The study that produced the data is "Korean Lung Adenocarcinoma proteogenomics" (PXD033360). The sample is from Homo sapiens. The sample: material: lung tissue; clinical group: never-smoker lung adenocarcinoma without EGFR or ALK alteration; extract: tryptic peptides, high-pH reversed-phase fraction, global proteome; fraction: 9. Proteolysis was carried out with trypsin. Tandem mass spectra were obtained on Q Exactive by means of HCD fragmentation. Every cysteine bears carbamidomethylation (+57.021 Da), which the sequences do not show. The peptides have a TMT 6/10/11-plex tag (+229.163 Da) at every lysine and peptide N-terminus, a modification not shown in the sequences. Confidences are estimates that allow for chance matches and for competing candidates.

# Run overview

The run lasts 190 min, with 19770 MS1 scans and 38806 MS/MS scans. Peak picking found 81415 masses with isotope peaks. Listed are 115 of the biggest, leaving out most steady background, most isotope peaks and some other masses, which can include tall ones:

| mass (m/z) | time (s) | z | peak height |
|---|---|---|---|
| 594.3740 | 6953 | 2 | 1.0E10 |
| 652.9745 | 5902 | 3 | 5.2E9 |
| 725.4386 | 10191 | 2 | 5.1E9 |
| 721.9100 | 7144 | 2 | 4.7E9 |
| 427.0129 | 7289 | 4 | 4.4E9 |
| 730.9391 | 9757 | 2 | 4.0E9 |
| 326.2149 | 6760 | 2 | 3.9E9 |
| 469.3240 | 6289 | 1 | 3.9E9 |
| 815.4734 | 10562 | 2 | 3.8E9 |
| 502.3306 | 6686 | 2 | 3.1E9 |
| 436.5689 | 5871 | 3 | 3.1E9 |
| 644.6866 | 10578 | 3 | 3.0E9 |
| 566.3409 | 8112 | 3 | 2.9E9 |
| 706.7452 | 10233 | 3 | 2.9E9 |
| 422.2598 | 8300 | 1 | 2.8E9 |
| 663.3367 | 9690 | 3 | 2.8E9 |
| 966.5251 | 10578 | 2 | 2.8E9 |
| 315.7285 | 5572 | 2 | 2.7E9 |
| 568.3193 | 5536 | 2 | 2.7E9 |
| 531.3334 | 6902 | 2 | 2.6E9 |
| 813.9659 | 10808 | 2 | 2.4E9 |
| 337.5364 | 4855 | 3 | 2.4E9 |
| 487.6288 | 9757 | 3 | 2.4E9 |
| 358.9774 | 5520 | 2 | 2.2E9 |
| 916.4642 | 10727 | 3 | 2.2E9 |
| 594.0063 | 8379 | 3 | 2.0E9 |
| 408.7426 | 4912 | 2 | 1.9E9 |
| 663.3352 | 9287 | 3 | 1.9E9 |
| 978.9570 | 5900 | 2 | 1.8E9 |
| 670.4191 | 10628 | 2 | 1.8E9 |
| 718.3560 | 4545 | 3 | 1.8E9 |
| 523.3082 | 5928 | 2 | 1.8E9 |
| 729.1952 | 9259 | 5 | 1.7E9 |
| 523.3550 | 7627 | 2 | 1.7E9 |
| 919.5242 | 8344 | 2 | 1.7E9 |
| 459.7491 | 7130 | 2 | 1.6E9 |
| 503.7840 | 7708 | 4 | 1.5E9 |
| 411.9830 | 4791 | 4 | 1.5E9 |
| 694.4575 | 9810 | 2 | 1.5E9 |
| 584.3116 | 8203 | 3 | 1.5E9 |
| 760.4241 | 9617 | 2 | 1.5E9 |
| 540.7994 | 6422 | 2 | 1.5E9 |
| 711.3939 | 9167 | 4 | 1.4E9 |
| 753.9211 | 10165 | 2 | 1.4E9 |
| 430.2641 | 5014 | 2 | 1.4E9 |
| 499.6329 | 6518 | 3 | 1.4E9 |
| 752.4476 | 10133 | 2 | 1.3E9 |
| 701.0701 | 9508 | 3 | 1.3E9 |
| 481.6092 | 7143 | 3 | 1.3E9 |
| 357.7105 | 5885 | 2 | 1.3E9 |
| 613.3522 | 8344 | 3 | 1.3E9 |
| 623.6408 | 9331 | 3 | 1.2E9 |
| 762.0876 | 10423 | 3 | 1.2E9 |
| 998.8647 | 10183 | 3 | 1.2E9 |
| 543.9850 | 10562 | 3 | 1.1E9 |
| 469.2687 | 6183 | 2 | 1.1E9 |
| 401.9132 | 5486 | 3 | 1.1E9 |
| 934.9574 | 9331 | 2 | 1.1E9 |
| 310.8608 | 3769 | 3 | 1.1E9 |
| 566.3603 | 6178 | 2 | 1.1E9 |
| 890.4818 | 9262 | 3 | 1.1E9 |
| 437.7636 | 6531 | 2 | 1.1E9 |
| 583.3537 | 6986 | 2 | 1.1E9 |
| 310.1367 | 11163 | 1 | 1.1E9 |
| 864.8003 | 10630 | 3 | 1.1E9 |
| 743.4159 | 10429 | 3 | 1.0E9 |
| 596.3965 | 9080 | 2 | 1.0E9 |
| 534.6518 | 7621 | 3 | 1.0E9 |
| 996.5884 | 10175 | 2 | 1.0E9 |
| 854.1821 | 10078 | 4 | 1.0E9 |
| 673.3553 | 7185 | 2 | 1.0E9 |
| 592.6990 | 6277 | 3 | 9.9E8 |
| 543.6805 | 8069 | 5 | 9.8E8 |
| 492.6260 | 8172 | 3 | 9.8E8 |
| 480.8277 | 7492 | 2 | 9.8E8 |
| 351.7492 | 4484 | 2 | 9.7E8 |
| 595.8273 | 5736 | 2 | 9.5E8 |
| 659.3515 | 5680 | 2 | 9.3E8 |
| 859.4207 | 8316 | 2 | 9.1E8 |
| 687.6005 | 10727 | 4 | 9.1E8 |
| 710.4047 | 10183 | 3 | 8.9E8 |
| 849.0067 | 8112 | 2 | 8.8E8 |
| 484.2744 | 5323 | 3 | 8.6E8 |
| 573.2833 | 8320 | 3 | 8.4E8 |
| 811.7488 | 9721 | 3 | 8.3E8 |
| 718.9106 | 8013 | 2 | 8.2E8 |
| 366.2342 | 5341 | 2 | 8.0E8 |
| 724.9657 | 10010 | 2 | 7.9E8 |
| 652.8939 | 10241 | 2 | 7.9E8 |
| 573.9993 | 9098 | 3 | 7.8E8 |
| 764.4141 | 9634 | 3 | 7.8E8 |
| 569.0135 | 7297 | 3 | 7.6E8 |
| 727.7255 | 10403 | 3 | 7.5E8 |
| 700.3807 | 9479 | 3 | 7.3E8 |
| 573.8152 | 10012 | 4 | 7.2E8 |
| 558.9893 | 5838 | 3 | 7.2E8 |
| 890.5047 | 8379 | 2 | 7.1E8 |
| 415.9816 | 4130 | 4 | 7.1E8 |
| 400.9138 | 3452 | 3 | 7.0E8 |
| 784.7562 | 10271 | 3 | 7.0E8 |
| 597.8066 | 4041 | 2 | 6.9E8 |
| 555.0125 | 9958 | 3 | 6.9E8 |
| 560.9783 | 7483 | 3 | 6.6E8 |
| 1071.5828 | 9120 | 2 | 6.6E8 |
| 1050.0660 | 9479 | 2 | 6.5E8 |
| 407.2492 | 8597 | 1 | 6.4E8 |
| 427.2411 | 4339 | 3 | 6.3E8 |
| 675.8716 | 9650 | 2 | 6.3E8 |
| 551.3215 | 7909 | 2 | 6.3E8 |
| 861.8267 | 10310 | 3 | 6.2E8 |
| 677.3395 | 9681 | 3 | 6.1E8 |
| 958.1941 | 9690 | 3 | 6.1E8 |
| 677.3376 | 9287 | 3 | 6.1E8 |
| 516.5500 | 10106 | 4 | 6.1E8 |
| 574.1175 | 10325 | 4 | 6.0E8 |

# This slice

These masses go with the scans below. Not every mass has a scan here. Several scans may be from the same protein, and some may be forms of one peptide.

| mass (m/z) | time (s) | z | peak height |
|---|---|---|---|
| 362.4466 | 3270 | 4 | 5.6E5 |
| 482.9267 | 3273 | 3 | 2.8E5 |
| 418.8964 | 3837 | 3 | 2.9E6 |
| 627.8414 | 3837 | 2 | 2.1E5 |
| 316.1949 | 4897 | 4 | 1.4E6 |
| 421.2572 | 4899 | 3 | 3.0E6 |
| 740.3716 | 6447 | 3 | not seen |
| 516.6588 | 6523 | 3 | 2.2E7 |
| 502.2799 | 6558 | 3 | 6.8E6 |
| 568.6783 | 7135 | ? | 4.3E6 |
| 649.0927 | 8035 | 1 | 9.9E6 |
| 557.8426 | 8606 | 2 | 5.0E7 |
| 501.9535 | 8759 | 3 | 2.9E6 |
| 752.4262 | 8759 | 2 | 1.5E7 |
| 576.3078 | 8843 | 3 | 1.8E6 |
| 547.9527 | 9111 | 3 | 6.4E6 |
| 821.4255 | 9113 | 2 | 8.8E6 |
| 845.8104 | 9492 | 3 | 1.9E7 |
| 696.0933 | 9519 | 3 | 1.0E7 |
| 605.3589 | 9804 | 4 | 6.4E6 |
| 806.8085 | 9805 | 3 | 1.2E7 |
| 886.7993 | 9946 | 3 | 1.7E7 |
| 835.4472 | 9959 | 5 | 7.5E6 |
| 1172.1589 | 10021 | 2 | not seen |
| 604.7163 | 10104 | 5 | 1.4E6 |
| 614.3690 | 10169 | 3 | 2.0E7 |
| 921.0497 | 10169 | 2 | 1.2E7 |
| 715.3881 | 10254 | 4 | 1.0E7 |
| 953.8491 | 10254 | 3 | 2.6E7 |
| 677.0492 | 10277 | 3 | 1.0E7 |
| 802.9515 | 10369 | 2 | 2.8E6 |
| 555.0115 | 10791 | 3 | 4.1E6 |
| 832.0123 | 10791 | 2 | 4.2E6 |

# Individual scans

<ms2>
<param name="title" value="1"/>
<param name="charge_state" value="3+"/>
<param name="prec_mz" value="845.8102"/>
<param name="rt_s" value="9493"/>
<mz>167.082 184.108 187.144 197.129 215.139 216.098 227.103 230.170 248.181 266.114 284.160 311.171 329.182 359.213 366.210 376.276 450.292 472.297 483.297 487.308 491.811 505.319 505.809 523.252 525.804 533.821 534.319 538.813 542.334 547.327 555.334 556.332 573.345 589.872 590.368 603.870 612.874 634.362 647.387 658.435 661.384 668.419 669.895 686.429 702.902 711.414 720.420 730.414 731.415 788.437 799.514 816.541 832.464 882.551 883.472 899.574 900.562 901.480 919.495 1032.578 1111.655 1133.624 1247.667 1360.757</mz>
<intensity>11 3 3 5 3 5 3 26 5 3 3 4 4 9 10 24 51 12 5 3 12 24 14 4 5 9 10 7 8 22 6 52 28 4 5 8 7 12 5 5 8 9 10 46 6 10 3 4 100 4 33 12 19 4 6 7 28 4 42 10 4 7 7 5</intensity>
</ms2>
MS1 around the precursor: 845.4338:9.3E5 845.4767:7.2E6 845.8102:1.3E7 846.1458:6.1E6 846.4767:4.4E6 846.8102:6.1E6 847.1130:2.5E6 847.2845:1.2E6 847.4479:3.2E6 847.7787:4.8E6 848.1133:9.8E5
Fragment assignments: 376.276 y(1) +K; 505.319 y(2) +E; 634.362 y(3) +E; 731.415 y(4) +P; 366.210 y(4) 2+; 832.464 y(5) +T; 919.495 y(6) +S; 1032.578 y(7) +L; 1133.624 y(8) +T; 1247.667 y(9) +N; 1360.757 y(10) +L; 359.213 b(1) +E; 472.297 b(2) +I; 573.345 b(3) +T; 686.429 b(4) +L; 799.514 b(5) +L; 487.308 y(2)-H2O; 901.480 y(6)-H2O; 555.334 b(3)-H2O; 668.419 b(4)-H2O; 882.551 b(6)-CH4SO; 1111.655 b(8)-CH4SO; 658.435 a(4); 187.144 internal IT-CO; 197.129 internal IT-H2O; 215.139 internal IT; 216.098 internal NT; 227.103 internal PE; 311.171 internal TLN-H2O; 329.182 internal TLN; 230.170 intact tag
Rank 1: EITLLM(ox)QTLNTLSTPEEK
Estimated probability: 90%
From: Alpha-taxilin (TXLNA, P40222)

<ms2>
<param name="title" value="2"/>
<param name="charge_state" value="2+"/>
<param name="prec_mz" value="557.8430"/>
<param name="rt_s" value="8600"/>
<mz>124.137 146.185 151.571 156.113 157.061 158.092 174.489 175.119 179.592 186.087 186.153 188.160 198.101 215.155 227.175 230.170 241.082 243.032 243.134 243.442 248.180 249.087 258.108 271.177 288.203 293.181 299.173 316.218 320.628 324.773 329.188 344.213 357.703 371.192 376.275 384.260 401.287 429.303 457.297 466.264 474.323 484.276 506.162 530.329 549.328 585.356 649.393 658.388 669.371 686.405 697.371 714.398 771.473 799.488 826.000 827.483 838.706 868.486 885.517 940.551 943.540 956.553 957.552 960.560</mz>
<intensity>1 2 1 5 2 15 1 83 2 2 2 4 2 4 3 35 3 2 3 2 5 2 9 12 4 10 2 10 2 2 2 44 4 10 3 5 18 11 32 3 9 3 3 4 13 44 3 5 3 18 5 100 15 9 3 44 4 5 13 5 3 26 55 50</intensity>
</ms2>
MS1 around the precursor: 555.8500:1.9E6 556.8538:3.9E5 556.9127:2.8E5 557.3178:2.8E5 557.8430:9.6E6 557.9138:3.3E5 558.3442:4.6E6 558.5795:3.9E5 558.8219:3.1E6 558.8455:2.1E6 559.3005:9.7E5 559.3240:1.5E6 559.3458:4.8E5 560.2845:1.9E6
Fragment assignments: 175.119 y(1) +R; 288.203 y(2) +L; 401.287 y(3) +L; 530.329 y(4) +E; 658.388 y(5) +Q; 771.473 y(6) +I; 344.213 b(1) +N; 457.297 b(2) +I; 585.356 b(3) +Q; 714.398 b(4) +E; 827.483 b(5) +L; 158.092 y(1)-NH3; 271.177 y(2)-NH3; 384.260 y(3)-NH3; 697.371 b(4)-NH3; 316.218 a(1); 429.303 a(2); 686.405 a(4); 799.488 a(5); 549.328 prec-NH3 2+; 227.175 internal LL; 243.134 internal EL; 258.108 internal QE; 371.192 internal IQE; 484.276 internal IQEL; 230.170 intact tag
Rank 1: NIQELLR
Estimated probability: 85%
Runners-up: NIQELIR, probability 10%
Mass alone cannot separate the I and L versions.
From: ARF GTPase-activating protein GIT1 (GIT1, Q9Y2X7) (or a close relative)

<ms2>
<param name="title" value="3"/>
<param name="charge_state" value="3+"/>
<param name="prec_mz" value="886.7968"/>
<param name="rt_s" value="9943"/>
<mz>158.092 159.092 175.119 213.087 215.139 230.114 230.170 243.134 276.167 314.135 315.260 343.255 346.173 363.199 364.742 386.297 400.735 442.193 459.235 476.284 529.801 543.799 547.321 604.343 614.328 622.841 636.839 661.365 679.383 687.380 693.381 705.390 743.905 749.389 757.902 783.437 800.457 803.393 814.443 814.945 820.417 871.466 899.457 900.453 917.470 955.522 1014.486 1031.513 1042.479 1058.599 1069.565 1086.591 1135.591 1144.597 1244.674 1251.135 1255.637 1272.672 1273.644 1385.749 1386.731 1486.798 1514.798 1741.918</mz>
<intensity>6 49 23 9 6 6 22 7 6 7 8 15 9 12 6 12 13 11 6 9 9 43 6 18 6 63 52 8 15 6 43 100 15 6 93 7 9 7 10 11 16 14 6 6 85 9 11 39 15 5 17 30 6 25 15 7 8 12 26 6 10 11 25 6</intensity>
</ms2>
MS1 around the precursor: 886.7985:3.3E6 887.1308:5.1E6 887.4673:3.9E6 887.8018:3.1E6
Fragment assignments: 175.119 y(1) +R; 276.167 y(2) +T; 363.199 y(3) +S; 476.284 y(4) +I; 547.321 y(5) +A; 604.343 y(6) +G; 705.390 y(7) +T; 820.417 y(8) +D; 917.470 y(9) +P; 459.235 y(9) 2+; 1031.513 y(10) +N; 1144.597 y(11) +I; 1273.644 y(12) +E; 1386.731 y(13) +L; 343.255 b(1) +I; 800.457 b(4) +WRD; 400.735 b(4) 2+; 1086.591 b(7) +TAN; 543.799 b(7) 2+; 1272.672 b(8) +W; 636.839 b(8) 2+; 1385.749 b(9) +L; 693.381 b(9) 2+; 1514.798 b(10) +E; 757.902 b(10) 2+; 814.443 b(11) 2+ +I; 1741.918 b(12) +N; 871.466 b(12) 2+; 158.092 y(1)-NH3; 346.173 y(3)-NH3; 687.380 y(7)-H2O; 803.393 y(8)-NH3; 899.457 y(9)-H2O; 1014.486 y(10)-NH3; 783.437 b(4)-NH3; 955.522 b(6)-NH3; 1069.565 b(7)-NH3; 1255.637 b(8)-NH3; 749.389 b(10)-NH3 2+; 315.260 a(1); 1058.599 a(7); 1244.674 a(8); 1486.798 a(10); 213.087 internal PD; 215.139 internal LE-CO; 230.114 internal TGA; 243.134 internal LE; 314.135 internal PDT; 442.193 internal PDTGA; 159.092 imm(W); 230.170 intact tag; 814.945 b(11) 2+ M+1; 900.453 y(9)-H2O M+1
Rank 1: IWRDTANWLEINPDTGAISTR
Estimated probability: 99%
From: Cadherin-1 (CDH1, P12830)

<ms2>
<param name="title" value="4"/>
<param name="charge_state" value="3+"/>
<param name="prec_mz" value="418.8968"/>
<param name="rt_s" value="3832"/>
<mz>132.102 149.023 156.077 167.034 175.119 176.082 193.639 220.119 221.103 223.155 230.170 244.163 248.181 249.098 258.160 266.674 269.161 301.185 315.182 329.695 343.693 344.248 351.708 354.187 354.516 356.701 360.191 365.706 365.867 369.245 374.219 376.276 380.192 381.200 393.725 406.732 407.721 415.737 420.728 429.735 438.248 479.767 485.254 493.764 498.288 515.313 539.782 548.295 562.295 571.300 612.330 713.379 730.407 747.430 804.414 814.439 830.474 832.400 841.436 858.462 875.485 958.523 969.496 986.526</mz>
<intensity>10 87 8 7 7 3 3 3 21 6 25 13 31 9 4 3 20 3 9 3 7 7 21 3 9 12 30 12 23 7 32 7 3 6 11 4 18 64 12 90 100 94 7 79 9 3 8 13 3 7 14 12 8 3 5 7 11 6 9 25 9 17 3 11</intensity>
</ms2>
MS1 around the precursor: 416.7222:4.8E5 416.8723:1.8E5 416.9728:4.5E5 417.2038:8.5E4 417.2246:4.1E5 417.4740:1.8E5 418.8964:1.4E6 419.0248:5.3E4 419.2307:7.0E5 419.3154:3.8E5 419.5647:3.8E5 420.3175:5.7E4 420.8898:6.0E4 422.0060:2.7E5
Fragment assignments: 132.102 y(1) +I; 269.161 y(2) +H; 193.639 b(1) 2+ +R; 515.313 b(2) +E; 258.160 b(2) 2+; 315.182 b(3) 2+ +N; 730.407 b(4) +T; 365.706 b(4) 2+; 858.462 b(5) +Q; 429.735 b(5) 2+; 986.526 b(6) +Q; 493.764 b(6) 2+; 562.295 b(7) 2+ +H; 380.192 y(3)-NH3; 498.288 b(2)-NH3; 612.330 b(3)-NH3; 713.379 b(4)-NH3; 356.701 b(4)-H2O 2+; 841.436 b(5)-NH3; 420.728 b(5)-H2O 2+; 969.496 b(6)-NH3; 485.254 b(6)-NH3 2+; 830.474 a(5); 958.523 a(6); 230.170 intact tag
Rank 1: RENTQQHI
Estimated probability: 99%
From: Cathepsin G (CTSG, P08311)

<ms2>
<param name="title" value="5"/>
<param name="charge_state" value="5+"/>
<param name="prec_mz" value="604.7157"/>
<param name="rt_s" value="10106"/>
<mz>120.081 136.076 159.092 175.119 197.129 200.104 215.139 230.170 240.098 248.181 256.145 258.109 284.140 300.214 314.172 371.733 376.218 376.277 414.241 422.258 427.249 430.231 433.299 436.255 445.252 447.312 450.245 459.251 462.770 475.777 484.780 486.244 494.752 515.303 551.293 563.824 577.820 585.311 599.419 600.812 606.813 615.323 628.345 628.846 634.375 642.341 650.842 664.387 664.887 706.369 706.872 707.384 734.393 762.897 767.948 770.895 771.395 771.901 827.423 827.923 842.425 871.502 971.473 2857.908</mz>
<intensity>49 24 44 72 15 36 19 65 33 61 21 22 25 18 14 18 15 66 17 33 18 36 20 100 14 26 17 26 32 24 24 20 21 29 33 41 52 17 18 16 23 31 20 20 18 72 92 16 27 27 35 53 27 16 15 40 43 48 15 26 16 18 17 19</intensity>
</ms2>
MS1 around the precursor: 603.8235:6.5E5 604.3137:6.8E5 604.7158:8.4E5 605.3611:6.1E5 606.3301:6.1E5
Fragment assignments: 175.119 y(1) +R; 430.231 y(7) 2+; 494.752 y(8) 2+ +E; 551.293 y(9) 2+ +L; 615.323 y(10) 2+ +Q; 650.842 y(11) 2+ +A; 707.384 y(12) 2+ +L; 771.901 y(13) 2+ +E; 486.244 y(4)-NH3; 585.311 y(5)-NH3; 771.395 y(6)-NH3; 842.425 y(7)-NH3; 971.473 y(8)-NH3; 606.813 y(10)-NH3 2+; 762.897 y(13)-H2O 2+; 827.423 y(14)-NH3 2+; 871.502 b(6)-CH4SO; 459.251 b(6)-H2O 2+; 600.812 b(8)-H2O 2+; 314.172 internal ELA; 159.092 imm(W); 230.170 intact tag; 827.923 y(14)-NH3 2+ M+1
Rank 1: RLMGM(ox)TPWEQELAQLEAWVGRDR at M+2
Estimated probability: 60%
Runners-up: RLM(ox)GMTPWEQELAQLEAWVGRDR at M+2, probability 20%; something unlisted, probability 20%
Same sequence; the site is what is uncertain.
From: Rho guanine nucleotide exchange factor 1 (ARHGEF1, Q92888), if the peptide is right

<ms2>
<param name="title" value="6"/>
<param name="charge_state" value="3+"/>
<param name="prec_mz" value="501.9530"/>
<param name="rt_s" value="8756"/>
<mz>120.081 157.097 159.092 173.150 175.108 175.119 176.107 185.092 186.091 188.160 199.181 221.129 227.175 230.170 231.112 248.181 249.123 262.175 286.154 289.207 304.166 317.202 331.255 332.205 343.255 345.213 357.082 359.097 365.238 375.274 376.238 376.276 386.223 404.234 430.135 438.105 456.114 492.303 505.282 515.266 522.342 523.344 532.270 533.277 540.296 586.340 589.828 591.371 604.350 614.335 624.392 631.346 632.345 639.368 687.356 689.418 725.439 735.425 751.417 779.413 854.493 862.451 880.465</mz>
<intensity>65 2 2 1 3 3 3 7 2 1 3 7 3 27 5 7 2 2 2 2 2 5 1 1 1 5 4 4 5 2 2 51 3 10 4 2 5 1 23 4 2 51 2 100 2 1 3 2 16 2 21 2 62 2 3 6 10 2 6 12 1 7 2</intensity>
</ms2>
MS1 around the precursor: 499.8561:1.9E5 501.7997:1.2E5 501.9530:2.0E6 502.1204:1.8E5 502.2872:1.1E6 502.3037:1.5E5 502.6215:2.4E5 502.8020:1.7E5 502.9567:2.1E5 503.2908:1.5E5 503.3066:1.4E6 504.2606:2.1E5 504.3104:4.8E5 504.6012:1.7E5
Fragment assignments: 376.276 y(1) +K; 523.344 y(2) +F; 262.175 y(2) 2+; 624.392 y(3) +T; 725.439 y(4) +T; 317.202 b(1) +S; 404.234 b(2) +S; 533.277 b(3) +E; 632.345 b(4) +V; 779.413 b(5) +F; 880.465 b(6) +T; 854.493 y(5)-H2O; 386.223 b(2)-H2O; 515.266 b(3)-H2O; 614.335 b(4)-H2O; 862.451 b(6)-H2O; 289.207 a(1); 376.238 a(2); 505.282 a(3); 604.350 a(4); 751.417 a(5); 221.129 internal FT-CO; 231.112 internal FT-H2O; 249.123 internal FT; 120.081 imm(F); 230.170 intact tag
Rank 1: SSEVFTTFK
Estimated probability: 99%
From: Alpha-taxilin (TXLNA, P40222)

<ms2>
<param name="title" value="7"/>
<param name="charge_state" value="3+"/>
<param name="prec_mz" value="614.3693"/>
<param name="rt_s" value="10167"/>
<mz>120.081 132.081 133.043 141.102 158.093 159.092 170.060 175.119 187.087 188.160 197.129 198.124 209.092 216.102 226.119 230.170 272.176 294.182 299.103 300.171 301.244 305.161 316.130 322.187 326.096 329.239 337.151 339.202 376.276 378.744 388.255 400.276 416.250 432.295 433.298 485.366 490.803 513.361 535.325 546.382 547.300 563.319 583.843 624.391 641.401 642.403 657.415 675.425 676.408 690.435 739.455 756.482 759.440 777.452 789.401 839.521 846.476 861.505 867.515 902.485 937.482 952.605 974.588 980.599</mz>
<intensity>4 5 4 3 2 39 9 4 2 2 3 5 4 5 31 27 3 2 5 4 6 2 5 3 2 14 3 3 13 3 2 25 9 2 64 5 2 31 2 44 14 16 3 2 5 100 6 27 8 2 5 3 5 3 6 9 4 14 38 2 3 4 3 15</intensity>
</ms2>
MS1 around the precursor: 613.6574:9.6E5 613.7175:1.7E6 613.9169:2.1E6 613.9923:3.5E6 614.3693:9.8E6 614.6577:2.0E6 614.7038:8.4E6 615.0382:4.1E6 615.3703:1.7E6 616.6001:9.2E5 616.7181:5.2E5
Fragment assignments: 376.276 y(1) +K; 433.298 y(2) +G; 546.382 y(3) +L; 675.425 y(4) +E; 861.505 y(5) +W; 974.588 y(6) +L; 329.239 b(1) +V; 400.276 b(2) +A; 513.361 b(3) +L; 642.403 b(4) +E; 739.455 b(5) +P; 867.515 b(6) +Q; 980.599 b(7) +L; 657.415 y(4)-H2O; 624.391 b(4)-H2O; 301.244 a(1); 485.366 a(3); 839.521 a(6); 952.605 a(7); 198.124 internal PQ-CO; 226.119 internal PQ; 272.176 internal LW-CO; 300.171 internal LW; 316.130 internal WE; 339.202 internal PQL; 159.092 imm(W); 230.170 intact tag
Rank 1: VALEPQLWELGK
Estimated probability: 99%
From: Lysophospholipid acyltransferase LPCAT4 (LPCAT4, Q643R3)
Probably co-isolated: WFLTCINQPQFR/3 at m/z 613.66, with 175.119 y(1); 322.187 y(2); 547.300 y(4); 563.319 b(2); 676.408 b(3); 777.452 b(4); 789.401 y(6); 902.485 y(7); 937.482 b(5)

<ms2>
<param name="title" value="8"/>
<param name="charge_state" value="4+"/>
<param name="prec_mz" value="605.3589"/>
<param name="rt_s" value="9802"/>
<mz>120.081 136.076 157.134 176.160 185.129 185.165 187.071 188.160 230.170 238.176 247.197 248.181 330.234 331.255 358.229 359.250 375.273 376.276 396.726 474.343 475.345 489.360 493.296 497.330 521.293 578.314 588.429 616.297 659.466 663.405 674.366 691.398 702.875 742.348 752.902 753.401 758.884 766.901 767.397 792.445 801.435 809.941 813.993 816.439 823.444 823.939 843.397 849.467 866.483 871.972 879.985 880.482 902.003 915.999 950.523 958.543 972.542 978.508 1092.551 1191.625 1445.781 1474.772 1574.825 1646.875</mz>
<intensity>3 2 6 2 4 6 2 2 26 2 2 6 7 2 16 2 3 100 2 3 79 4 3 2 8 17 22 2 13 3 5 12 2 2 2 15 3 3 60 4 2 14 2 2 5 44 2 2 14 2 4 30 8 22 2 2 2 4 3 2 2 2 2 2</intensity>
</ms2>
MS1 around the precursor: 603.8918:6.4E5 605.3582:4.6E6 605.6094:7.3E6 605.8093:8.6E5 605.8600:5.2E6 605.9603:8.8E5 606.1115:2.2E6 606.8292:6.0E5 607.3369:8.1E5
Fragment assignments: 376.276 y(1) +K; 475.345 y(2) +V; 238.176 y(2) 2+; 588.429 y(3) +L; 659.466 y(4) +A; 330.234 y(4) 2+; 813.993 y(13) 2+; 358.229 b(1) +Q; 521.293 b(2) +Y; 578.314 b(3) +G; 691.398 b(4) +I; 792.445 b(5) +T; 849.467 b(6) +G; 978.508 b(7) +E; 1092.551 b(8) +N; 1191.625 b(9) +V; 674.366 b(10) 2+ +R; 702.875 b(11) 2+ +G; 767.397 b(12) 2+ +E; 1646.875 b(13) +L; 823.939 b(13) 2+; 880.482 b(14) 2+ +L; 915.999 b(15) 2+ +A; 972.542 b(16) 2+ +L; 359.250 y(1)-NH3; 758.884 b(12)-NH3 2+; 871.972 b(14)-NH3 2+; 493.296 a(2); 663.405 a(4); 157.134 internal LA-CO; 185.129 internal LA; 187.071 internal GE; 136.076 imm(Y); 230.170 intact tag
Rank 1: QYGITGENVRGELLALVK
Estimated probability: 99%
From: CDK5 regulatory subunit-associated protein 3 (CDK5RAP3, Q96JB5)

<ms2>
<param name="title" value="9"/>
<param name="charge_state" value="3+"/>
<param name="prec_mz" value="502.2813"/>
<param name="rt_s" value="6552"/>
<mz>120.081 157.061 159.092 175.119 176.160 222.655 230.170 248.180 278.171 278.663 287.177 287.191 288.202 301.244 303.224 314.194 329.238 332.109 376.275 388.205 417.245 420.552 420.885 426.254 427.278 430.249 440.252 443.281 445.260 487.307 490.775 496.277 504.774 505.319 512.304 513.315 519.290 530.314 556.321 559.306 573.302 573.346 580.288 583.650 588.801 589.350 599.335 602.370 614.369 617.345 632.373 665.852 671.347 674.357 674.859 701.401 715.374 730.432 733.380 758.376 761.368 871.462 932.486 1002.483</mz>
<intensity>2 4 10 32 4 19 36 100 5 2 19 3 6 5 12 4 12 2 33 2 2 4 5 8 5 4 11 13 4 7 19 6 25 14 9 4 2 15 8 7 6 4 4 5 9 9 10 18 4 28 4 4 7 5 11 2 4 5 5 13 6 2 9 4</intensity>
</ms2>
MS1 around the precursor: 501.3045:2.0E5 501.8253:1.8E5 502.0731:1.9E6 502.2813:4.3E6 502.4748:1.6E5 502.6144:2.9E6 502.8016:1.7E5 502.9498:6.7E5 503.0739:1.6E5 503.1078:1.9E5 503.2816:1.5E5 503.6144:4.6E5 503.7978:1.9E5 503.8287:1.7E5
Fragment assignments: 175.119 y(1) +R; 222.655 y(3) 2+ +LR; 573.346 y(4) +E; 287.177 y(4) 2+; 388.205 y(6) 2+ +SD; 588.801 y(10) 2+; 329.238 b(1) +V; 443.281 b(2) +N; 530.314 b(3) +S; 617.345 b(4) +S; 730.432 b(5) +L; 932.486 b(7) +SD; 314.194 y(2)-NH3; 427.278 y(3)-NH3; 556.321 y(4)-NH3; 278.171 y(4)-H2O 2+; 278.663 y(4)-NH3 2+; 671.347 y(5)-NH3; 758.376 y(6)-NH3; 871.462 y(7)-NH3; 580.288 y(10)-NH3 2+; 426.254 b(2)-NH3; 512.304 b(3)-H2O; 599.335 b(4)-H2O; 301.244 a(1); 589.350 a(4); 496.277 prec-H2O 3+; 332.109 internal SDE; 230.170 intact tag
Rank 1: VNSSLSDELRR
Estimated probability: 99%
From: ARF GTPase-activating protein GIT1 (GIT1, Q9Y2X7)

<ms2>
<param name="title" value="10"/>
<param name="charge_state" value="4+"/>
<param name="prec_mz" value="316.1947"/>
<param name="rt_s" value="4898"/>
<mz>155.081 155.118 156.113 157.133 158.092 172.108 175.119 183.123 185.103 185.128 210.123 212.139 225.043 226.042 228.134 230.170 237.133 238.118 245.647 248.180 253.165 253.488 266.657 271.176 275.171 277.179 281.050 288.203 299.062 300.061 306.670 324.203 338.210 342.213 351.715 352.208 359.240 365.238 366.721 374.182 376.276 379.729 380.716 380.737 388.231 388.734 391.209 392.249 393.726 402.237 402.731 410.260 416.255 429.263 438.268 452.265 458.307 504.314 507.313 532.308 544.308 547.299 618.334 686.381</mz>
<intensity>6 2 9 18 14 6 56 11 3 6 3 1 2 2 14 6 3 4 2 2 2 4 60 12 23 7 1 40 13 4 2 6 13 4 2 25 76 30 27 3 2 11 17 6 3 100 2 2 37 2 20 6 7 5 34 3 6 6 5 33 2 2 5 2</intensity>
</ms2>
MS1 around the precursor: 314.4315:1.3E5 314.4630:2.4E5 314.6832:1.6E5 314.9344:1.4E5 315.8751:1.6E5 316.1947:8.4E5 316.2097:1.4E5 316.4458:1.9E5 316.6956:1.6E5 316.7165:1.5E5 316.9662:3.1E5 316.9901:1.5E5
Fragment assignments: 175.119 y(1) +R; 288.203 y(2) +L; 359.240 y(3) +A; 458.307 y(4) +V; 275.171 b(2) 2+ +YR; 352.208 b(4) 2+ +PG; 402.731 b(5) 2+ +T; 452.265 b(6) 2+ +V; 158.092 y(1)-NH3; 271.176 y(2)-NH3; 342.213 y(3)-NH3; 532.308 b(2)-NH3; 266.657 b(2)-NH3 2+; 686.381 b(4)-NH3; 393.726 b(5)-H2O 2+; 365.238 a(1); 155.081 internal PG; 157.133 internal AL-CO; 185.128 internal AL; 230.170 intact tag
Rank 1: YRPGTVALR
Estimated probability: 99%
From: Histone H3.3 (H3-3A, P84243) (or a close relative)

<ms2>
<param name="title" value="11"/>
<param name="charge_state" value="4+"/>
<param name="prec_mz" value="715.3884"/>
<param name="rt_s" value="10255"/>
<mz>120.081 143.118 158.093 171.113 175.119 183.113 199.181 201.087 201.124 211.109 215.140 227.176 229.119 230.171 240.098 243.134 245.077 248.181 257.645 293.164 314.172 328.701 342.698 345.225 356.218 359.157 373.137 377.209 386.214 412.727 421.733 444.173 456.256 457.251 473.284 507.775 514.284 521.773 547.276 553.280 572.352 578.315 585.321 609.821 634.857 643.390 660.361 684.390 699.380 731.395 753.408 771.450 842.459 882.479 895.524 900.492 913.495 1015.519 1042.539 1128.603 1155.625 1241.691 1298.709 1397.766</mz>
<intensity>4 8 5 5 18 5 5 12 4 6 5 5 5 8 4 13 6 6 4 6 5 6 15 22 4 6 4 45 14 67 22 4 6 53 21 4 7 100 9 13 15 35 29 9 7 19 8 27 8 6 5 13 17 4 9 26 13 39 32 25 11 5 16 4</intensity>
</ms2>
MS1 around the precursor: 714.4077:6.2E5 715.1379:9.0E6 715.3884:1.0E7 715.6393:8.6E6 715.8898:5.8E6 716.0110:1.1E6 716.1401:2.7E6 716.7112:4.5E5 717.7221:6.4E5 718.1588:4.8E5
Fragment assignments: 175.119 y(1) +R; 345.225 y(3) +GL; 473.284 y(4) +Q; 572.352 y(5) +V; 643.390 y(6) +A; 771.450 y(7) +Q; 900.492 y(8) +E; 1015.519 y(9) +D; 1128.603 y(10) +L; 1241.691 y(11) +I; 1298.709 y(12) +G; 1397.766 y(13) +V; 585.321 y(23) 4+; 158.093 y(1)-NH3; 456.256 y(4)-NH3; 882.479 y(8)-H2O; 514.284 b(4)-CH4SO; 684.390 b(6)-CH4SO; 842.459 b(8)-CH4SO; 913.495 b(9)-CH4SO; 1042.539 b(10)-CH4SO; 1155.625 b(11)-CH4SO; 314.172 internal AEL; 356.218 internal ELL; 359.157 internal SAAE; 373.137 internal DEQ; 444.173 internal DEQA; 230.171 intact tag
Rank 1: SM(ox)GGAVSAAELLEVGILDEQAVQGLR
Estimated probability: 90%
From: Epiplakin (EPPK1, P58107)

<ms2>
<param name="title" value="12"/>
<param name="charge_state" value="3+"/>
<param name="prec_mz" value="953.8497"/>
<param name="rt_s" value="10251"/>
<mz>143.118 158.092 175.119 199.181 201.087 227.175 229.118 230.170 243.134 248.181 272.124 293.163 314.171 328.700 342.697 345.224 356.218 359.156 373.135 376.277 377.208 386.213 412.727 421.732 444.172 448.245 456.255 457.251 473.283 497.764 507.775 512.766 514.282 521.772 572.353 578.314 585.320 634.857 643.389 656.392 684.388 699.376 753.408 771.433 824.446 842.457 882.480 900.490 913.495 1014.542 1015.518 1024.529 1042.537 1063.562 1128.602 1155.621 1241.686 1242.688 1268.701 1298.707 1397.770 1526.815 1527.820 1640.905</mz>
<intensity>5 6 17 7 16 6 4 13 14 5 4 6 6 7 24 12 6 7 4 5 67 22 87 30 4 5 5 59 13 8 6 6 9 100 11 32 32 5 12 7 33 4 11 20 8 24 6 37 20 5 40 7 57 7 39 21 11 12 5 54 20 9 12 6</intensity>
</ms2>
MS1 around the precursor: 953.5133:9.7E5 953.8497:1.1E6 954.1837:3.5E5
Fragment assignments: 175.119 y(1) +R; 345.224 y(3) +GL; 473.283 y(4) +Q; 572.353 y(5) +V; 643.389 y(6) +A; 900.490 y(8) +EQ; 1015.518 y(9) +D; 1128.602 y(10) +L; 1241.686 y(11) +I; 1298.707 y(12) +G; 1397.770 y(13) +V; 1526.815 y(14) +E; 158.092 y(1)-NH3; 456.255 y(4)-NH3; 882.480 y(8)-H2O; 514.282 b(4)-CH4SO; 585.320 b(5)-CH4SO; 684.388 b(6)-CH4SO; 842.457 b(8)-CH4SO; 913.495 b(9)-CH4SO; 1042.537 b(10)-CH4SO; 1155.621 b(11)-CH4SO; 1268.701 b(12)-CH4SO; 272.124 internal AAE; 314.171 internal AEL; 356.218 internal ELL; 359.156 internal SAAE; 373.135 internal DEQ; 444.172 internal DEQA; 230.170 intact tag; 1242.688 y(11) M+1; 1527.820 y(14) M+1
Rank 1: SM(ox)GGAVSAAELLEVGILDEQAVQGLR at M+1
Estimated probability: 90%
From: Epiplakin (EPPK1, P58107)

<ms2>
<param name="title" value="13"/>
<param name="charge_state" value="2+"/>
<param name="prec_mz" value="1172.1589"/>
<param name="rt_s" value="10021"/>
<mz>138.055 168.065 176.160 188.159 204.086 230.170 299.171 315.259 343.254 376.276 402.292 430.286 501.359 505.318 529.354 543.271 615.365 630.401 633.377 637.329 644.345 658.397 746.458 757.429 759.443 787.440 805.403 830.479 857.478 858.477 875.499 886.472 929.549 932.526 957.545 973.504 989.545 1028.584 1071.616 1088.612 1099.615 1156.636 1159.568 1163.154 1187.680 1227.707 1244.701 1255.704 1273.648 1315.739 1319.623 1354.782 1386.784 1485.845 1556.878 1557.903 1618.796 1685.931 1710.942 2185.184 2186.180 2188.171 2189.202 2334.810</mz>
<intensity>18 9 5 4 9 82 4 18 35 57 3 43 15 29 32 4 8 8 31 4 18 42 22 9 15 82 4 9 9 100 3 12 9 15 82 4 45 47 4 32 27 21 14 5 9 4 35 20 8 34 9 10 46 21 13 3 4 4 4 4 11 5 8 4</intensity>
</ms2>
Fragment assignments: 376.276 y(1) +K; 505.318 y(2) +E; 633.377 y(3) +Q; 746.458 y(4) +I; 875.499 y(5) +E; 932.526 y(6) +G; 989.545 y(7) +G; 1088.612 y(8) +V; 1187.680 y(9) +V; 1244.701 y(10) +G; 1315.739 y(11) +A; 1386.784 y(12) +A; 1485.845 y(13) +V; 1556.878 y(14) +A; 1685.931 y(15) +E; 343.254 b(1) +L; 430.286 b(2) +S; 529.354 b(3) +V; 658.397 b(4) +E; 787.440 b(5) +E; 858.477 b(6) +A; 957.545 b(7) +V; 1028.584 b(8) +A; 1099.615 b(9) +A; 1156.636 b(10) +G; 1255.704 b(11) +V; 1354.782 b(12) +V; 1710.942 b(16); 615.365 y(3)-H2O; 315.259 a(1); 402.292 a(2); 501.359 a(3); 630.401 a(4); 759.443 a(5); 830.479 a(6); 929.549 a(7); 1227.707 a(11); 1163.154 prec-H2O 2+; 299.171 internal VAAG; 230.170 intact tag
Rank 1: LSVEEAVAAGVVGGEIQEK
Estimated probability: 99%
From: Epiplakin (EPPK1, P58107)

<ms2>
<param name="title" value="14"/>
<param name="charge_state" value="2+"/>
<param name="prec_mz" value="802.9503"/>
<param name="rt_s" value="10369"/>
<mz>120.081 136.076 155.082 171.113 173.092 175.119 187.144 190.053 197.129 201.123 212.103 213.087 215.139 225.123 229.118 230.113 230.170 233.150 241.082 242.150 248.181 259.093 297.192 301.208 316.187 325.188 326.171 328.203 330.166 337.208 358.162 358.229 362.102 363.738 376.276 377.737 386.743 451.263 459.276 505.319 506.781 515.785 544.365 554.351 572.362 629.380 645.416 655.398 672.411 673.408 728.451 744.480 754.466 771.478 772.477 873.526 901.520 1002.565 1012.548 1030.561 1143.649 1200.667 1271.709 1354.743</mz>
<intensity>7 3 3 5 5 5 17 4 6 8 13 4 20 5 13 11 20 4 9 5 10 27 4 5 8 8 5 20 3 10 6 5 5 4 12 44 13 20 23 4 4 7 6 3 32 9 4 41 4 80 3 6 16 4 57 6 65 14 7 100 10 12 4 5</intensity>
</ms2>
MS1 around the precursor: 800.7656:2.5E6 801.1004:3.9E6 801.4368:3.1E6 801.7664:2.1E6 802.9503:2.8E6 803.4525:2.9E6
Fragment assignments: 233.150 y(2) +LT; 301.208 b(1) +A; 358.229 b(2) +G; 459.276 b(3) +T; 572.362 b(4) +L; 673.408 b(5) +T; 772.477 b(6) +V; 901.520 b(7) +E; 1030.561 b(8) +E; 1143.649 b(9) +L; 1200.667 b(10) +G; 1271.709 b(11) +A; 215.139 y(2)-H2O; 316.187 y(3)-H2O; 554.351 b(4)-H2O; 655.398 b(5)-H2O; 754.466 b(6)-H2O; 1012.548 b(8)-H2O; 1354.743 b(12)-H2O; 544.365 a(4); 645.416 a(5); 744.480 a(6); 873.526 a(7); 1002.565 a(8); 155.082 internal AT-H2O; 171.113 internal LG; 173.092 internal AT; 201.123 internal TV; 212.103 internal GAT-H2O; 229.118 internal VE; 230.113 internal GAT; 241.082 internal EE-H2O; 242.150 internal LGA; 259.093 internal EE; 330.166 internal TVE; 358.162 internal VEE; 230.170 intact tag
Rank 1: AGTLTVEELGATLT
Estimated probability: 99%
From: Epiplakin (EPPK1, P58107)

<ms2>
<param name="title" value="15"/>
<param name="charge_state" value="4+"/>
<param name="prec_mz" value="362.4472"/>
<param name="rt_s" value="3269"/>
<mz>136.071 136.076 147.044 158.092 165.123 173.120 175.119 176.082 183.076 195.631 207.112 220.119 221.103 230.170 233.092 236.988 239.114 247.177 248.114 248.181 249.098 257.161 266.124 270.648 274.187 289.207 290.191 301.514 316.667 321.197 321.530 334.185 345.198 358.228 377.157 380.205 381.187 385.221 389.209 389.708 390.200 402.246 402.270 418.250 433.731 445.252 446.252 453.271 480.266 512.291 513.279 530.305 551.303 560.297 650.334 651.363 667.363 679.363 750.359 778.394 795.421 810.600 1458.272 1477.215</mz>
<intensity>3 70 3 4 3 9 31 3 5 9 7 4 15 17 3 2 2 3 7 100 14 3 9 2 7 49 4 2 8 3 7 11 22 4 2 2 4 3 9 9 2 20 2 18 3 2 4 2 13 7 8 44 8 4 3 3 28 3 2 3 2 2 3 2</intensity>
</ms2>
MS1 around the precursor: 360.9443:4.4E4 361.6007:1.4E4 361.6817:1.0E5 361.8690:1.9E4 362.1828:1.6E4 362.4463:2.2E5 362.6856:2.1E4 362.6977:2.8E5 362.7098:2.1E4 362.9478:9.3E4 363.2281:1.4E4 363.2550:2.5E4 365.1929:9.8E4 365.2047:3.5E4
Fragment assignments: 175.119 y(1) +R; 274.187 y(2) +V; 402.246 y(3) +Q; 530.305 y(4) +Q; 667.363 y(5) +H; 334.185 y(5) 2+; 795.421 y(6) +Q; 433.731 y(7) 2+ +A; 418.250 b(2) +TS; 158.092 y(1)-NH3; 257.161 y(2)-NH3; 385.221 y(3)-NH3; 512.291 y(4)-H2O; 513.279 y(4)-NH3; 650.334 y(5)-NH3; 778.394 y(6)-NH3; 266.124 internal QH; 136.076 imm(Y); 230.170 intact tag
Rank 1: TSYAQHQQVR
Estimated probability: 99%
From: Small ribosomal subunit protein eS1 (RPS3A, P61247)

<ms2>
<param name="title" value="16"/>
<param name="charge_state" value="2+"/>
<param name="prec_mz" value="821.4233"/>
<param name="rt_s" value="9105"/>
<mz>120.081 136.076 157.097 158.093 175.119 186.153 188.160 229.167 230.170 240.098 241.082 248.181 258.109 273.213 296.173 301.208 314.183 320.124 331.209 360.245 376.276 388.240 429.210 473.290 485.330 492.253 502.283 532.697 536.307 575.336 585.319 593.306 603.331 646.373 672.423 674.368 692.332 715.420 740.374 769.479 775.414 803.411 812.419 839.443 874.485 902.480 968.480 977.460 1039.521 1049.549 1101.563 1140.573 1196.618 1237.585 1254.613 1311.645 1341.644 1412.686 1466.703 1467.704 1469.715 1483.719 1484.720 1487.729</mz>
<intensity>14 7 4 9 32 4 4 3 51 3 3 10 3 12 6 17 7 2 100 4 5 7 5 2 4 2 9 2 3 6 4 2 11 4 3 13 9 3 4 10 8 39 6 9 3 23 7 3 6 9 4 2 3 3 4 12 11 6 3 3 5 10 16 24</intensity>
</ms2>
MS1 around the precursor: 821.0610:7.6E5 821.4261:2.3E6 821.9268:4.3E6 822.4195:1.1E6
Fragment assignments: 175.119 y(1) +R; 331.209 y(3) +GV; 593.306 y(5) +FD; 740.374 y(6) +F; 839.443 y(7) +V; 968.480 y(8) +E; 1039.521 y(9) +A; 1140.573 y(10) +T; 1254.613 y(11) +N; 1341.644 y(12) +S; 301.208 b(1) +A; 388.240 b(2) +S; 502.283 b(3) +N; 603.331 b(4) +T; 674.368 b(5) +A; 803.411 b(6) +E; 902.480 b(7) +V; 1049.549 b(8) +F; 1196.618 b(9) +F; 1311.645 b(10) +D; 158.093 y(1)-NH3; 314.183 y(3)-NH3; 429.210 y(4)-NH3; 1237.585 y(11)-NH3; 585.319 b(4)-H2O; 273.213 a(1); 360.245 a(2); 575.336 a(4); 646.373 a(5); 775.414 a(6); 874.485 a(7); 812.419 prec-H2O 2+; 157.097 internal GV; 320.124 internal FDG; 120.081 imm(F); 230.170 intact tag
Rank 1: ASNTAEVFFDGVR
Estimated probability: 99%
From: Very long-chain specific acyl-CoA dehydrogenase, mitochondrial (ACADVL, P49748)

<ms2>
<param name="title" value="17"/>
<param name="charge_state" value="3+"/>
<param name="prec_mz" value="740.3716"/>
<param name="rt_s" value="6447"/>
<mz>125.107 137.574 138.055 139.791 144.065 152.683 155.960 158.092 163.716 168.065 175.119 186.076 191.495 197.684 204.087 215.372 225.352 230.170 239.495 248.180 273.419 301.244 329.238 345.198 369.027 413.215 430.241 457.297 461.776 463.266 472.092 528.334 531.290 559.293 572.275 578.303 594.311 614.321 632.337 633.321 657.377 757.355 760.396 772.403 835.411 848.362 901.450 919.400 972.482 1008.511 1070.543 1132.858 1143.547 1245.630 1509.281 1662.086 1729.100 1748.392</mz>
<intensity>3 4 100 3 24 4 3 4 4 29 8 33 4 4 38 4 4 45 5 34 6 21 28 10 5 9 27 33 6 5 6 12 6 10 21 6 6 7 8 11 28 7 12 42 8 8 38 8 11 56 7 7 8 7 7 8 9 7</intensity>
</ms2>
Fragment assignments: 175.119 y(1) +R; 430.241 y(4) +PAS; 531.290 y(5) +T; 632.337 y(6) +T; 760.396 y(7) +Q; 329.238 b(1) +V; 457.297 b(2) +Q; 528.334 b(3) +A; 657.377 b(4) +E; 772.403 b(5) +D; 901.450 b(6) +E; 972.482 b(7) +A; 1143.547 b(9) +NG; 158.092 y(1)-NH3; 413.215 y(4)-NH3; 614.321 y(6)-H2O; 301.244 a(1); 138.055 HexNAc fragment; 144.065 HexNAc fragment; 168.065 HexNAc-2H2O; 186.076 HexNAc-H2O; 204.087 HexNAc; 1008.511 Y0 2+; 230.170 intact tag
Rank 1: VQAEDEANGLQTTPASR and O-linked sugar of composition HexNAc1 (+203.079 Da), position not fixed by the fragments
Estimated probability: 90%
From: CAP-Gly domain-containing linker protein 1 (CLIP1, P30622)

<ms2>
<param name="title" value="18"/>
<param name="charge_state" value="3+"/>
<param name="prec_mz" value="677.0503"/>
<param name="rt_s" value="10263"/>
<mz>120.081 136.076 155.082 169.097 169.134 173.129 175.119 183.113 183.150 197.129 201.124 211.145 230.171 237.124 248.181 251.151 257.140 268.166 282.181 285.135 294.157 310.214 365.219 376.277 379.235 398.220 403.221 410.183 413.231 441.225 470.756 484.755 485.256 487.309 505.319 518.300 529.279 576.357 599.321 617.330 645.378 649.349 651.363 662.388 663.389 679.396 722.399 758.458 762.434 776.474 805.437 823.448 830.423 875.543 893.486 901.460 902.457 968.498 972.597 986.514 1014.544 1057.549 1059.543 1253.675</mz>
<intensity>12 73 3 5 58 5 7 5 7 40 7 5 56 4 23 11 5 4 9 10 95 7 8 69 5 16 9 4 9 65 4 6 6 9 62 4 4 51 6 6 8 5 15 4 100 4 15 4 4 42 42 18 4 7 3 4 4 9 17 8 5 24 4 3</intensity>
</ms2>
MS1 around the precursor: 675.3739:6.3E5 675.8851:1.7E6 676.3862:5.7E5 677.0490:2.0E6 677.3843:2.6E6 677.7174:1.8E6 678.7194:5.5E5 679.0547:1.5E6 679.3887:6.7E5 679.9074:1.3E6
Fragment assignments: nothing assigned
Rank 1: no reliable match

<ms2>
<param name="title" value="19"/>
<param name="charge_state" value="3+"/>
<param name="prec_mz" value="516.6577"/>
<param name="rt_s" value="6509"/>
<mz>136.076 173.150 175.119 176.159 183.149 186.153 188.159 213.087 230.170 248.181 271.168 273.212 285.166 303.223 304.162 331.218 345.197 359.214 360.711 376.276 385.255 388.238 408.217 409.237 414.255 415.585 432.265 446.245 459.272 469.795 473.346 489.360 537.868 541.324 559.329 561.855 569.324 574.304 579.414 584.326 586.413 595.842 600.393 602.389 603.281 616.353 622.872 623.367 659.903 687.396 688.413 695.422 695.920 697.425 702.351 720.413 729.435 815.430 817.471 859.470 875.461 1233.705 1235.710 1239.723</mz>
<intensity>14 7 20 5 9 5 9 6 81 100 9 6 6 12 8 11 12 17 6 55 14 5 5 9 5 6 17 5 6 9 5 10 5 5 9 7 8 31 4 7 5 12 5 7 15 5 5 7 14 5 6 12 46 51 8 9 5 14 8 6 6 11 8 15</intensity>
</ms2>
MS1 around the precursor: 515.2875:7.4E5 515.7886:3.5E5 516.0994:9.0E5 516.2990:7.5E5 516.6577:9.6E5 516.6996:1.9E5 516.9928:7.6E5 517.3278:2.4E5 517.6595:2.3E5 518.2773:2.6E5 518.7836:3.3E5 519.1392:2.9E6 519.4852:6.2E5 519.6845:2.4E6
Fragment assignments: 376.276 y(1) +K; 473.346 y(4) 2+ +VLK; 537.868 y(5) 2+ +E; 602.389 y(6) 2+ +E; 345.197 b(1) +D; 603.281 b(3) +EE; 702.351 b(4) +V; 815.430 b(5) +L; 446.245 a(2); 230.170 intact tag
Rank 1: DEEVLKK
Estimated probability: 85%
Runners-up: DEELKVK, probability 5%
The fragments do not clearly separate these candidates.
From: ATP-dependent RNA helicase DDX39A (DDX39A, O00148) (or a close relative)

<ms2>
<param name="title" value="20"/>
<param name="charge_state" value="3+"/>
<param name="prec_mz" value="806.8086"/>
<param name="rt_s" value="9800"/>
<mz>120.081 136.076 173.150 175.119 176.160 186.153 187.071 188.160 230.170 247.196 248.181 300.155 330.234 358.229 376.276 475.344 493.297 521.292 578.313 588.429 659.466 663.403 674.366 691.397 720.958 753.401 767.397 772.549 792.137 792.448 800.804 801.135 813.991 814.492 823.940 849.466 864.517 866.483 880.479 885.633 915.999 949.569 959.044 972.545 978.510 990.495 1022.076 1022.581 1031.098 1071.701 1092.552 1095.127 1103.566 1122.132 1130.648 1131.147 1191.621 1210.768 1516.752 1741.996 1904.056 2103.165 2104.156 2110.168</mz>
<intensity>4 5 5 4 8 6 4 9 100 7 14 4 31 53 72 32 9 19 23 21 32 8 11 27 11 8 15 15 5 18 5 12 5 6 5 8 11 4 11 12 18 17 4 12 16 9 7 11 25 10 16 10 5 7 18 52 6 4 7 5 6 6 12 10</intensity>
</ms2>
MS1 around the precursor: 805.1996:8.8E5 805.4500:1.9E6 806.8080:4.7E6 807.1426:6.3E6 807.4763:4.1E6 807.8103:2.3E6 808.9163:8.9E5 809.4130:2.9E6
Same neutral mass as scan 8, at another charge and at about the same time. The peaks in common include scan 8's b(15) 2+, b(16) 2+, y(1), y(2), y(3), y(4), y(4) 2+ and y(13) 2+.
Fragment assignments: 376.276 y(1) +K; 475.344 y(2) +V; 588.429 y(3) +L; 659.466 y(4) +A; 330.234 y(4) 2+; 772.549 y(5) +L; 885.633 y(6) +L; 1071.701 y(8) +GE; 720.958 y(11) 2+ +NVR; 813.991 y(13) 2+ +GE; 864.517 y(14) 2+ +T; 949.569 y(16) 2+ +GI; 1031.098 y(17) 2+ +Y; 358.229 b(1) +Q; 521.292 b(2) +Y; 578.313 b(3) +G; 691.397 b(4) +I; 792.448 b(5) +T; 849.466 b(6) +G; 978.510 b(7) +E; 1092.552 b(8) +N; 1191.621 b(9) +V; 674.366 b(10) 2+ +R; 767.397 b(12) 2+ +GE; 823.940 b(13) 2+ +L; 880.479 b(14) 2+ +L; 915.999 b(15) 2+ +A; 972.545 b(16) 2+ +L; 1022.076 b(17) 2+ +V; 1210.768 y(9)-NH3; 1022.581 y(17)-NH3 2+; 1516.752 b(12)-NH3; 493.297 a(2); 663.403 a(4); 800.804 prec-H2O 3+; 801.135 prec-NH3 3+; 187.071 internal GE; 300.155 internal GEL; 136.076 imm(Y); 230.170 intact tag; 814.492 y(13) 2+ M+1
Rank 1: QYGITGENVRGELLALVK
Estimated probability: 99%
From: CDK5 regulatory subunit-associated protein 3 (CDK5RAP3, Q96JB5)

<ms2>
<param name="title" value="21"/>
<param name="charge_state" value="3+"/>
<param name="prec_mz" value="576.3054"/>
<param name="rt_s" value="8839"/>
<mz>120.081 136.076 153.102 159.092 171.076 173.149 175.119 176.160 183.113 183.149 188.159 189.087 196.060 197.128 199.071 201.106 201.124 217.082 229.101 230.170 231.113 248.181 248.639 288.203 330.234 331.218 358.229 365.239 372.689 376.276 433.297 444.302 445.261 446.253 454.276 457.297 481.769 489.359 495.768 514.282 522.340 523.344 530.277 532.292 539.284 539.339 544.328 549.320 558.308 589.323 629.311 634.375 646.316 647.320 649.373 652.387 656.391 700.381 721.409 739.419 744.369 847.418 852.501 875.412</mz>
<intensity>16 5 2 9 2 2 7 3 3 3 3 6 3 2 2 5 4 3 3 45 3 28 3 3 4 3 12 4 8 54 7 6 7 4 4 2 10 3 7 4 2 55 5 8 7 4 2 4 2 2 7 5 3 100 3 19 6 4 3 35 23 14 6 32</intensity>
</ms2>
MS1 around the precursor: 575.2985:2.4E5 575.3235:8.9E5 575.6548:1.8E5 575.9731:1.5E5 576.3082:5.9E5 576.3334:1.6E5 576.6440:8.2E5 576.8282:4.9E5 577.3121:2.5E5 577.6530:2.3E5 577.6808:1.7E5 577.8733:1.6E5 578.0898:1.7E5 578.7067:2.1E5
Fragment assignments: 376.276 y(1) +K; 523.344 y(2) +F; 652.387 y(3) +E; 739.419 y(4) +S; 852.501 y(5) +L; 358.229 b(1) +Q; 445.261 b(2) +S; 532.292 b(3) +S; 647.320 b(4) +D; 744.369 b(5) +P; 875.412 b(6) +M; 634.375 y(3)-H2O; 721.409 y(4)-H2O; 514.282 b(3)-H2O; 629.311 b(4)-H2O; 330.234 a(1); 847.418 a(6); 183.113 internal LS-H2O; 189.087 internal SE-CO; 199.071 internal SE-H2O; 201.106 internal PM-CO; 201.124 internal LS; 217.082 internal SE; 229.101 internal PM; 120.081 imm(F); 230.170 intact tag
Rank 1: QSSDPMLSEFK
Estimated probability: 99%
From: Rho guanine nucleotide exchange factor 1 (ARHGEF1, Q92888)

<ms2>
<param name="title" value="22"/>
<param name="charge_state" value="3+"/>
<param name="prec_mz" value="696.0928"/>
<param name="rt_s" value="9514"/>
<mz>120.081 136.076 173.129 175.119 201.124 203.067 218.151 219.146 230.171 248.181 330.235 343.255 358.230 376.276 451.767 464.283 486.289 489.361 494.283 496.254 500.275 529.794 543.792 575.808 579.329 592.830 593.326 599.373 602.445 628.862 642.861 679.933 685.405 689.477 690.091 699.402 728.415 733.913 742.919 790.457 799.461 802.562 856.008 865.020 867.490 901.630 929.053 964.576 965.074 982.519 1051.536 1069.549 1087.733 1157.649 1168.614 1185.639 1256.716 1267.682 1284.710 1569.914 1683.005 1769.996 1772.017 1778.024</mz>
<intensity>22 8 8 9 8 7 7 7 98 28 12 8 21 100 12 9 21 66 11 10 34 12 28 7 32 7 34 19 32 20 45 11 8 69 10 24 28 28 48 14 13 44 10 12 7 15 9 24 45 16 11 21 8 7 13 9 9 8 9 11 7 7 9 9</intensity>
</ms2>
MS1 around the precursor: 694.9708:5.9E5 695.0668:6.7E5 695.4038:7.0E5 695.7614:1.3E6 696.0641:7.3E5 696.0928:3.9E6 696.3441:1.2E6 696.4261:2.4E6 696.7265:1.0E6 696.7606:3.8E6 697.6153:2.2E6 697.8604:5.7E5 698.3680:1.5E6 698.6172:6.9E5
Fragment assignments: 376.276 y(1) +K; 489.361 y(2) +L; 602.445 y(3) +L; 689.477 y(4) +S; 802.562 y(5) +L; 901.630 y(6) +V; 1087.733 y(8) +SV; 679.933 y(10) 2+ +RD; 865.020 y(13) 2+ +QLE; 358.230 b(1) +Q; 486.289 b(2) +Q; 599.373 b(3) +L; 728.415 b(4) +E; 500.275 b(6) 2+ +RD; 543.792 b(7) 2+ +S; 1185.639 b(8) +V; 593.326 b(8) 2+; 1284.710 b(9) +V; 642.861 b(9) 2+; 699.402 b(10) 2+ +L; 742.919 b(11) 2+ +S; 799.461 b(12) 2+ +L; 856.008 b(13) 2+ +L; 867.490 b(5)-NH3; 982.519 b(6)-NH3; 1069.549 b(7)-NH3; 1168.614 b(8)-NH3; 1267.682 b(9)-NH3; 733.913 b(11)-H2O 2+; 790.457 b(12)-H2O 2+; 330.235 a(1); 1157.649 a(8); 1256.716 a(9); 690.091 prec-H2O 3+; 173.129 internal LS-CO; 201.124 internal LS; 203.067 internal DS; 230.171 intact tag
Rank 1: QQLERDSVVLSLLK
Estimated probability: 99%
From: Centromere/kinetochore protein zw10 homolog (ZW10, O43264)

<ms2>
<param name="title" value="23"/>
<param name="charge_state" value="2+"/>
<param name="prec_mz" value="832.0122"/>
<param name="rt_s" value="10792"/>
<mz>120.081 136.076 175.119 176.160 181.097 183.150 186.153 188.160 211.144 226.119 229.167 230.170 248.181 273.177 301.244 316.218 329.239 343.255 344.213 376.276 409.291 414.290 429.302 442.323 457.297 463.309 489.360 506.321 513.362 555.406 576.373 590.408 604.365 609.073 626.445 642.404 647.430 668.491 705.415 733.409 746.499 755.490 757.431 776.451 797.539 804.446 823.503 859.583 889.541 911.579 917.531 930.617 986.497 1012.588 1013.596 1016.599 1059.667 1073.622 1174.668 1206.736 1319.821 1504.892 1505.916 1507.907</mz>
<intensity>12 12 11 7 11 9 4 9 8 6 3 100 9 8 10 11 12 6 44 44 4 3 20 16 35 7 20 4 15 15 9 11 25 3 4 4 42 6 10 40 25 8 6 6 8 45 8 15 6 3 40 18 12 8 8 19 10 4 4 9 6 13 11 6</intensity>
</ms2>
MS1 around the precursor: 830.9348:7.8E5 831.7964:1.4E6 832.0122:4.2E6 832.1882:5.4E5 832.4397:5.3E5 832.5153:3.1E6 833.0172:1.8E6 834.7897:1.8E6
Fragment assignments: 376.276 y(1) +K; 489.360 y(2) +L; 590.408 y(3) +T; 647.430 y(4) +G; 746.499 y(5) +V; 859.583 y(6) +L; 930.617 y(7) +A; 1059.667 y(8) +E; 1206.736 y(9) +F; 1319.821 y(10) +L; 344.213 b(1) +N; 457.297 b(2) +L; 604.365 b(3) +F; 733.409 b(4) +E; 804.446 b(5) +A; 917.531 b(6) +L; 1016.599 b(7) +V; 1073.622 b(8) +G; 1174.668 b(9) +T; 316.218 a(1); 429.302 a(2); 576.373 a(3); 705.415 a(4); 776.451 a(5); 889.541 a(6); 823.503 prec-NH3 2+; 120.081 imm(F); 230.170 intact tag
Rank 1: NLFEALVGTLK
Estimated probability: 99%
From: Costars family protein ABRACL (ABRACL, Q9P1F3)

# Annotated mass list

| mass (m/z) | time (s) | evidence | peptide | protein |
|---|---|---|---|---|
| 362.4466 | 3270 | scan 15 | TSYAQHQQVR | RPS3A |
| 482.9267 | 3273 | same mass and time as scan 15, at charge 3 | TSYAQHQQVR | RPS3A |
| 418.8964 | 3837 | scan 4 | RENTQQHI | CTSG |
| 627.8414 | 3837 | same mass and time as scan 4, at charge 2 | RENTQQHI | CTSG |
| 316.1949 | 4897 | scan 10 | YRPGTVALR | H3-3A (or a close relative) |
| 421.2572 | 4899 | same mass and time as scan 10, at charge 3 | YRPGTVALR | H3-3A (or a close relative) |
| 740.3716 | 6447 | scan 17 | VQAEDEANGLQTTPASR and O-linked sugar of composition HexNAc1 (+203.079 Da), position not fixed by the fragments | CLIP1 |
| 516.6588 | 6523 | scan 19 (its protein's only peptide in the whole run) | DEEVLKK | DDX39A (or a close relative) (rests on one peptide) |
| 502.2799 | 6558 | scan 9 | VNSSLSDELRR | GIT1 |
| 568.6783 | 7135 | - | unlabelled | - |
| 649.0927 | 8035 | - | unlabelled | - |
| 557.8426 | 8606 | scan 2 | NIQELLR | GIT1 (or a close relative) |
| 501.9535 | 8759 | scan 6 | SSEVFTTFK | TXLNA |
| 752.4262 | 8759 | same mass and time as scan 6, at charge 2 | SSEVFTTFK | TXLNA |
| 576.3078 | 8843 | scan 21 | QSSDPMLSEFK | ARHGEF1 |
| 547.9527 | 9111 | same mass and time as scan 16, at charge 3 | ASNTAEVFFDGVR | ACADVL |
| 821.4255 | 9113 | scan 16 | ASNTAEVFFDGVR | ACADVL |
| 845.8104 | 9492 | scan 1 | EITLLM(ox)QTLNTLSTPEEK | TXLNA |
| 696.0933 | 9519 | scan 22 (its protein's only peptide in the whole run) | QQLERDSVVLSLLK | ZW10 (rests on one peptide) |
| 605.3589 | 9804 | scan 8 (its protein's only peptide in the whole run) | QYGITGENVRGELLALVK | CDK5RAP3 (rests on one peptide) |
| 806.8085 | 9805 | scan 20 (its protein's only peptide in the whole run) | QYGITGENVRGELLALVK | CDK5RAP3 (rests on one peptide) |
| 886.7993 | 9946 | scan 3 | IWRDTANWLEINPDTGAISTR | CDH1 |
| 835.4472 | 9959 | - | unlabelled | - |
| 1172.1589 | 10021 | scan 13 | LSVEEAVAAGVVGGEIQEK | EPPK1 |
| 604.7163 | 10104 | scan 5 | RLMGM(ox)TPWEQELAQLEAWVGRDR at M+2 (uncertain) | ARHGEF1, if the peptide is right |
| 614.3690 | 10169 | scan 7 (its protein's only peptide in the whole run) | VALEPQLWELGK | LPCAT4 (rests on one peptide) |
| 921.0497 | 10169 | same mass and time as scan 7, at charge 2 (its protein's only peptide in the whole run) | VALEPQLWELGK | LPCAT4 (rests on one peptide) |
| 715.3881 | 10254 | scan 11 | SM(ox)GGAVSAAELLEVGILDEQAVQGLR | EPPK1 |
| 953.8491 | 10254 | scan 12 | SM(ox)GGAVSAAELLEVGILDEQAVQGLR at M+1 | EPPK1 |
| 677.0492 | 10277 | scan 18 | unlabelled | - |
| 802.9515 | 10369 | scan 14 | AGTLTVEELGATLT | EPPK1 |
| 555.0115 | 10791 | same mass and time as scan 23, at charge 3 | NLFEALVGTLK | ABRACL |
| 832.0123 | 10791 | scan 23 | NLFEALVGTLK | ABRACL |

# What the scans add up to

- Scans 1 and 6: 2 peptides of Alpha-taxilin (TXLNA, P40222). These scans cover residues 171-188 and 404-412 of its 546 residues.
- Scans 2 and 9: 2 peptides of ARF GTPase-activating protein GIT1 (GIT1, Q9Y2X7). These scans cover residues 446-456 and 655-661 of its 761 residues. 1 of the peptides could also come from a close relative.
- Scans 11, 12, 13 and 14: 3 peptides of Epiplakin (EPPK1, P58107). These scans cover residues 237-262, 2281-2299 and 2477-2490 of its 5088 residues.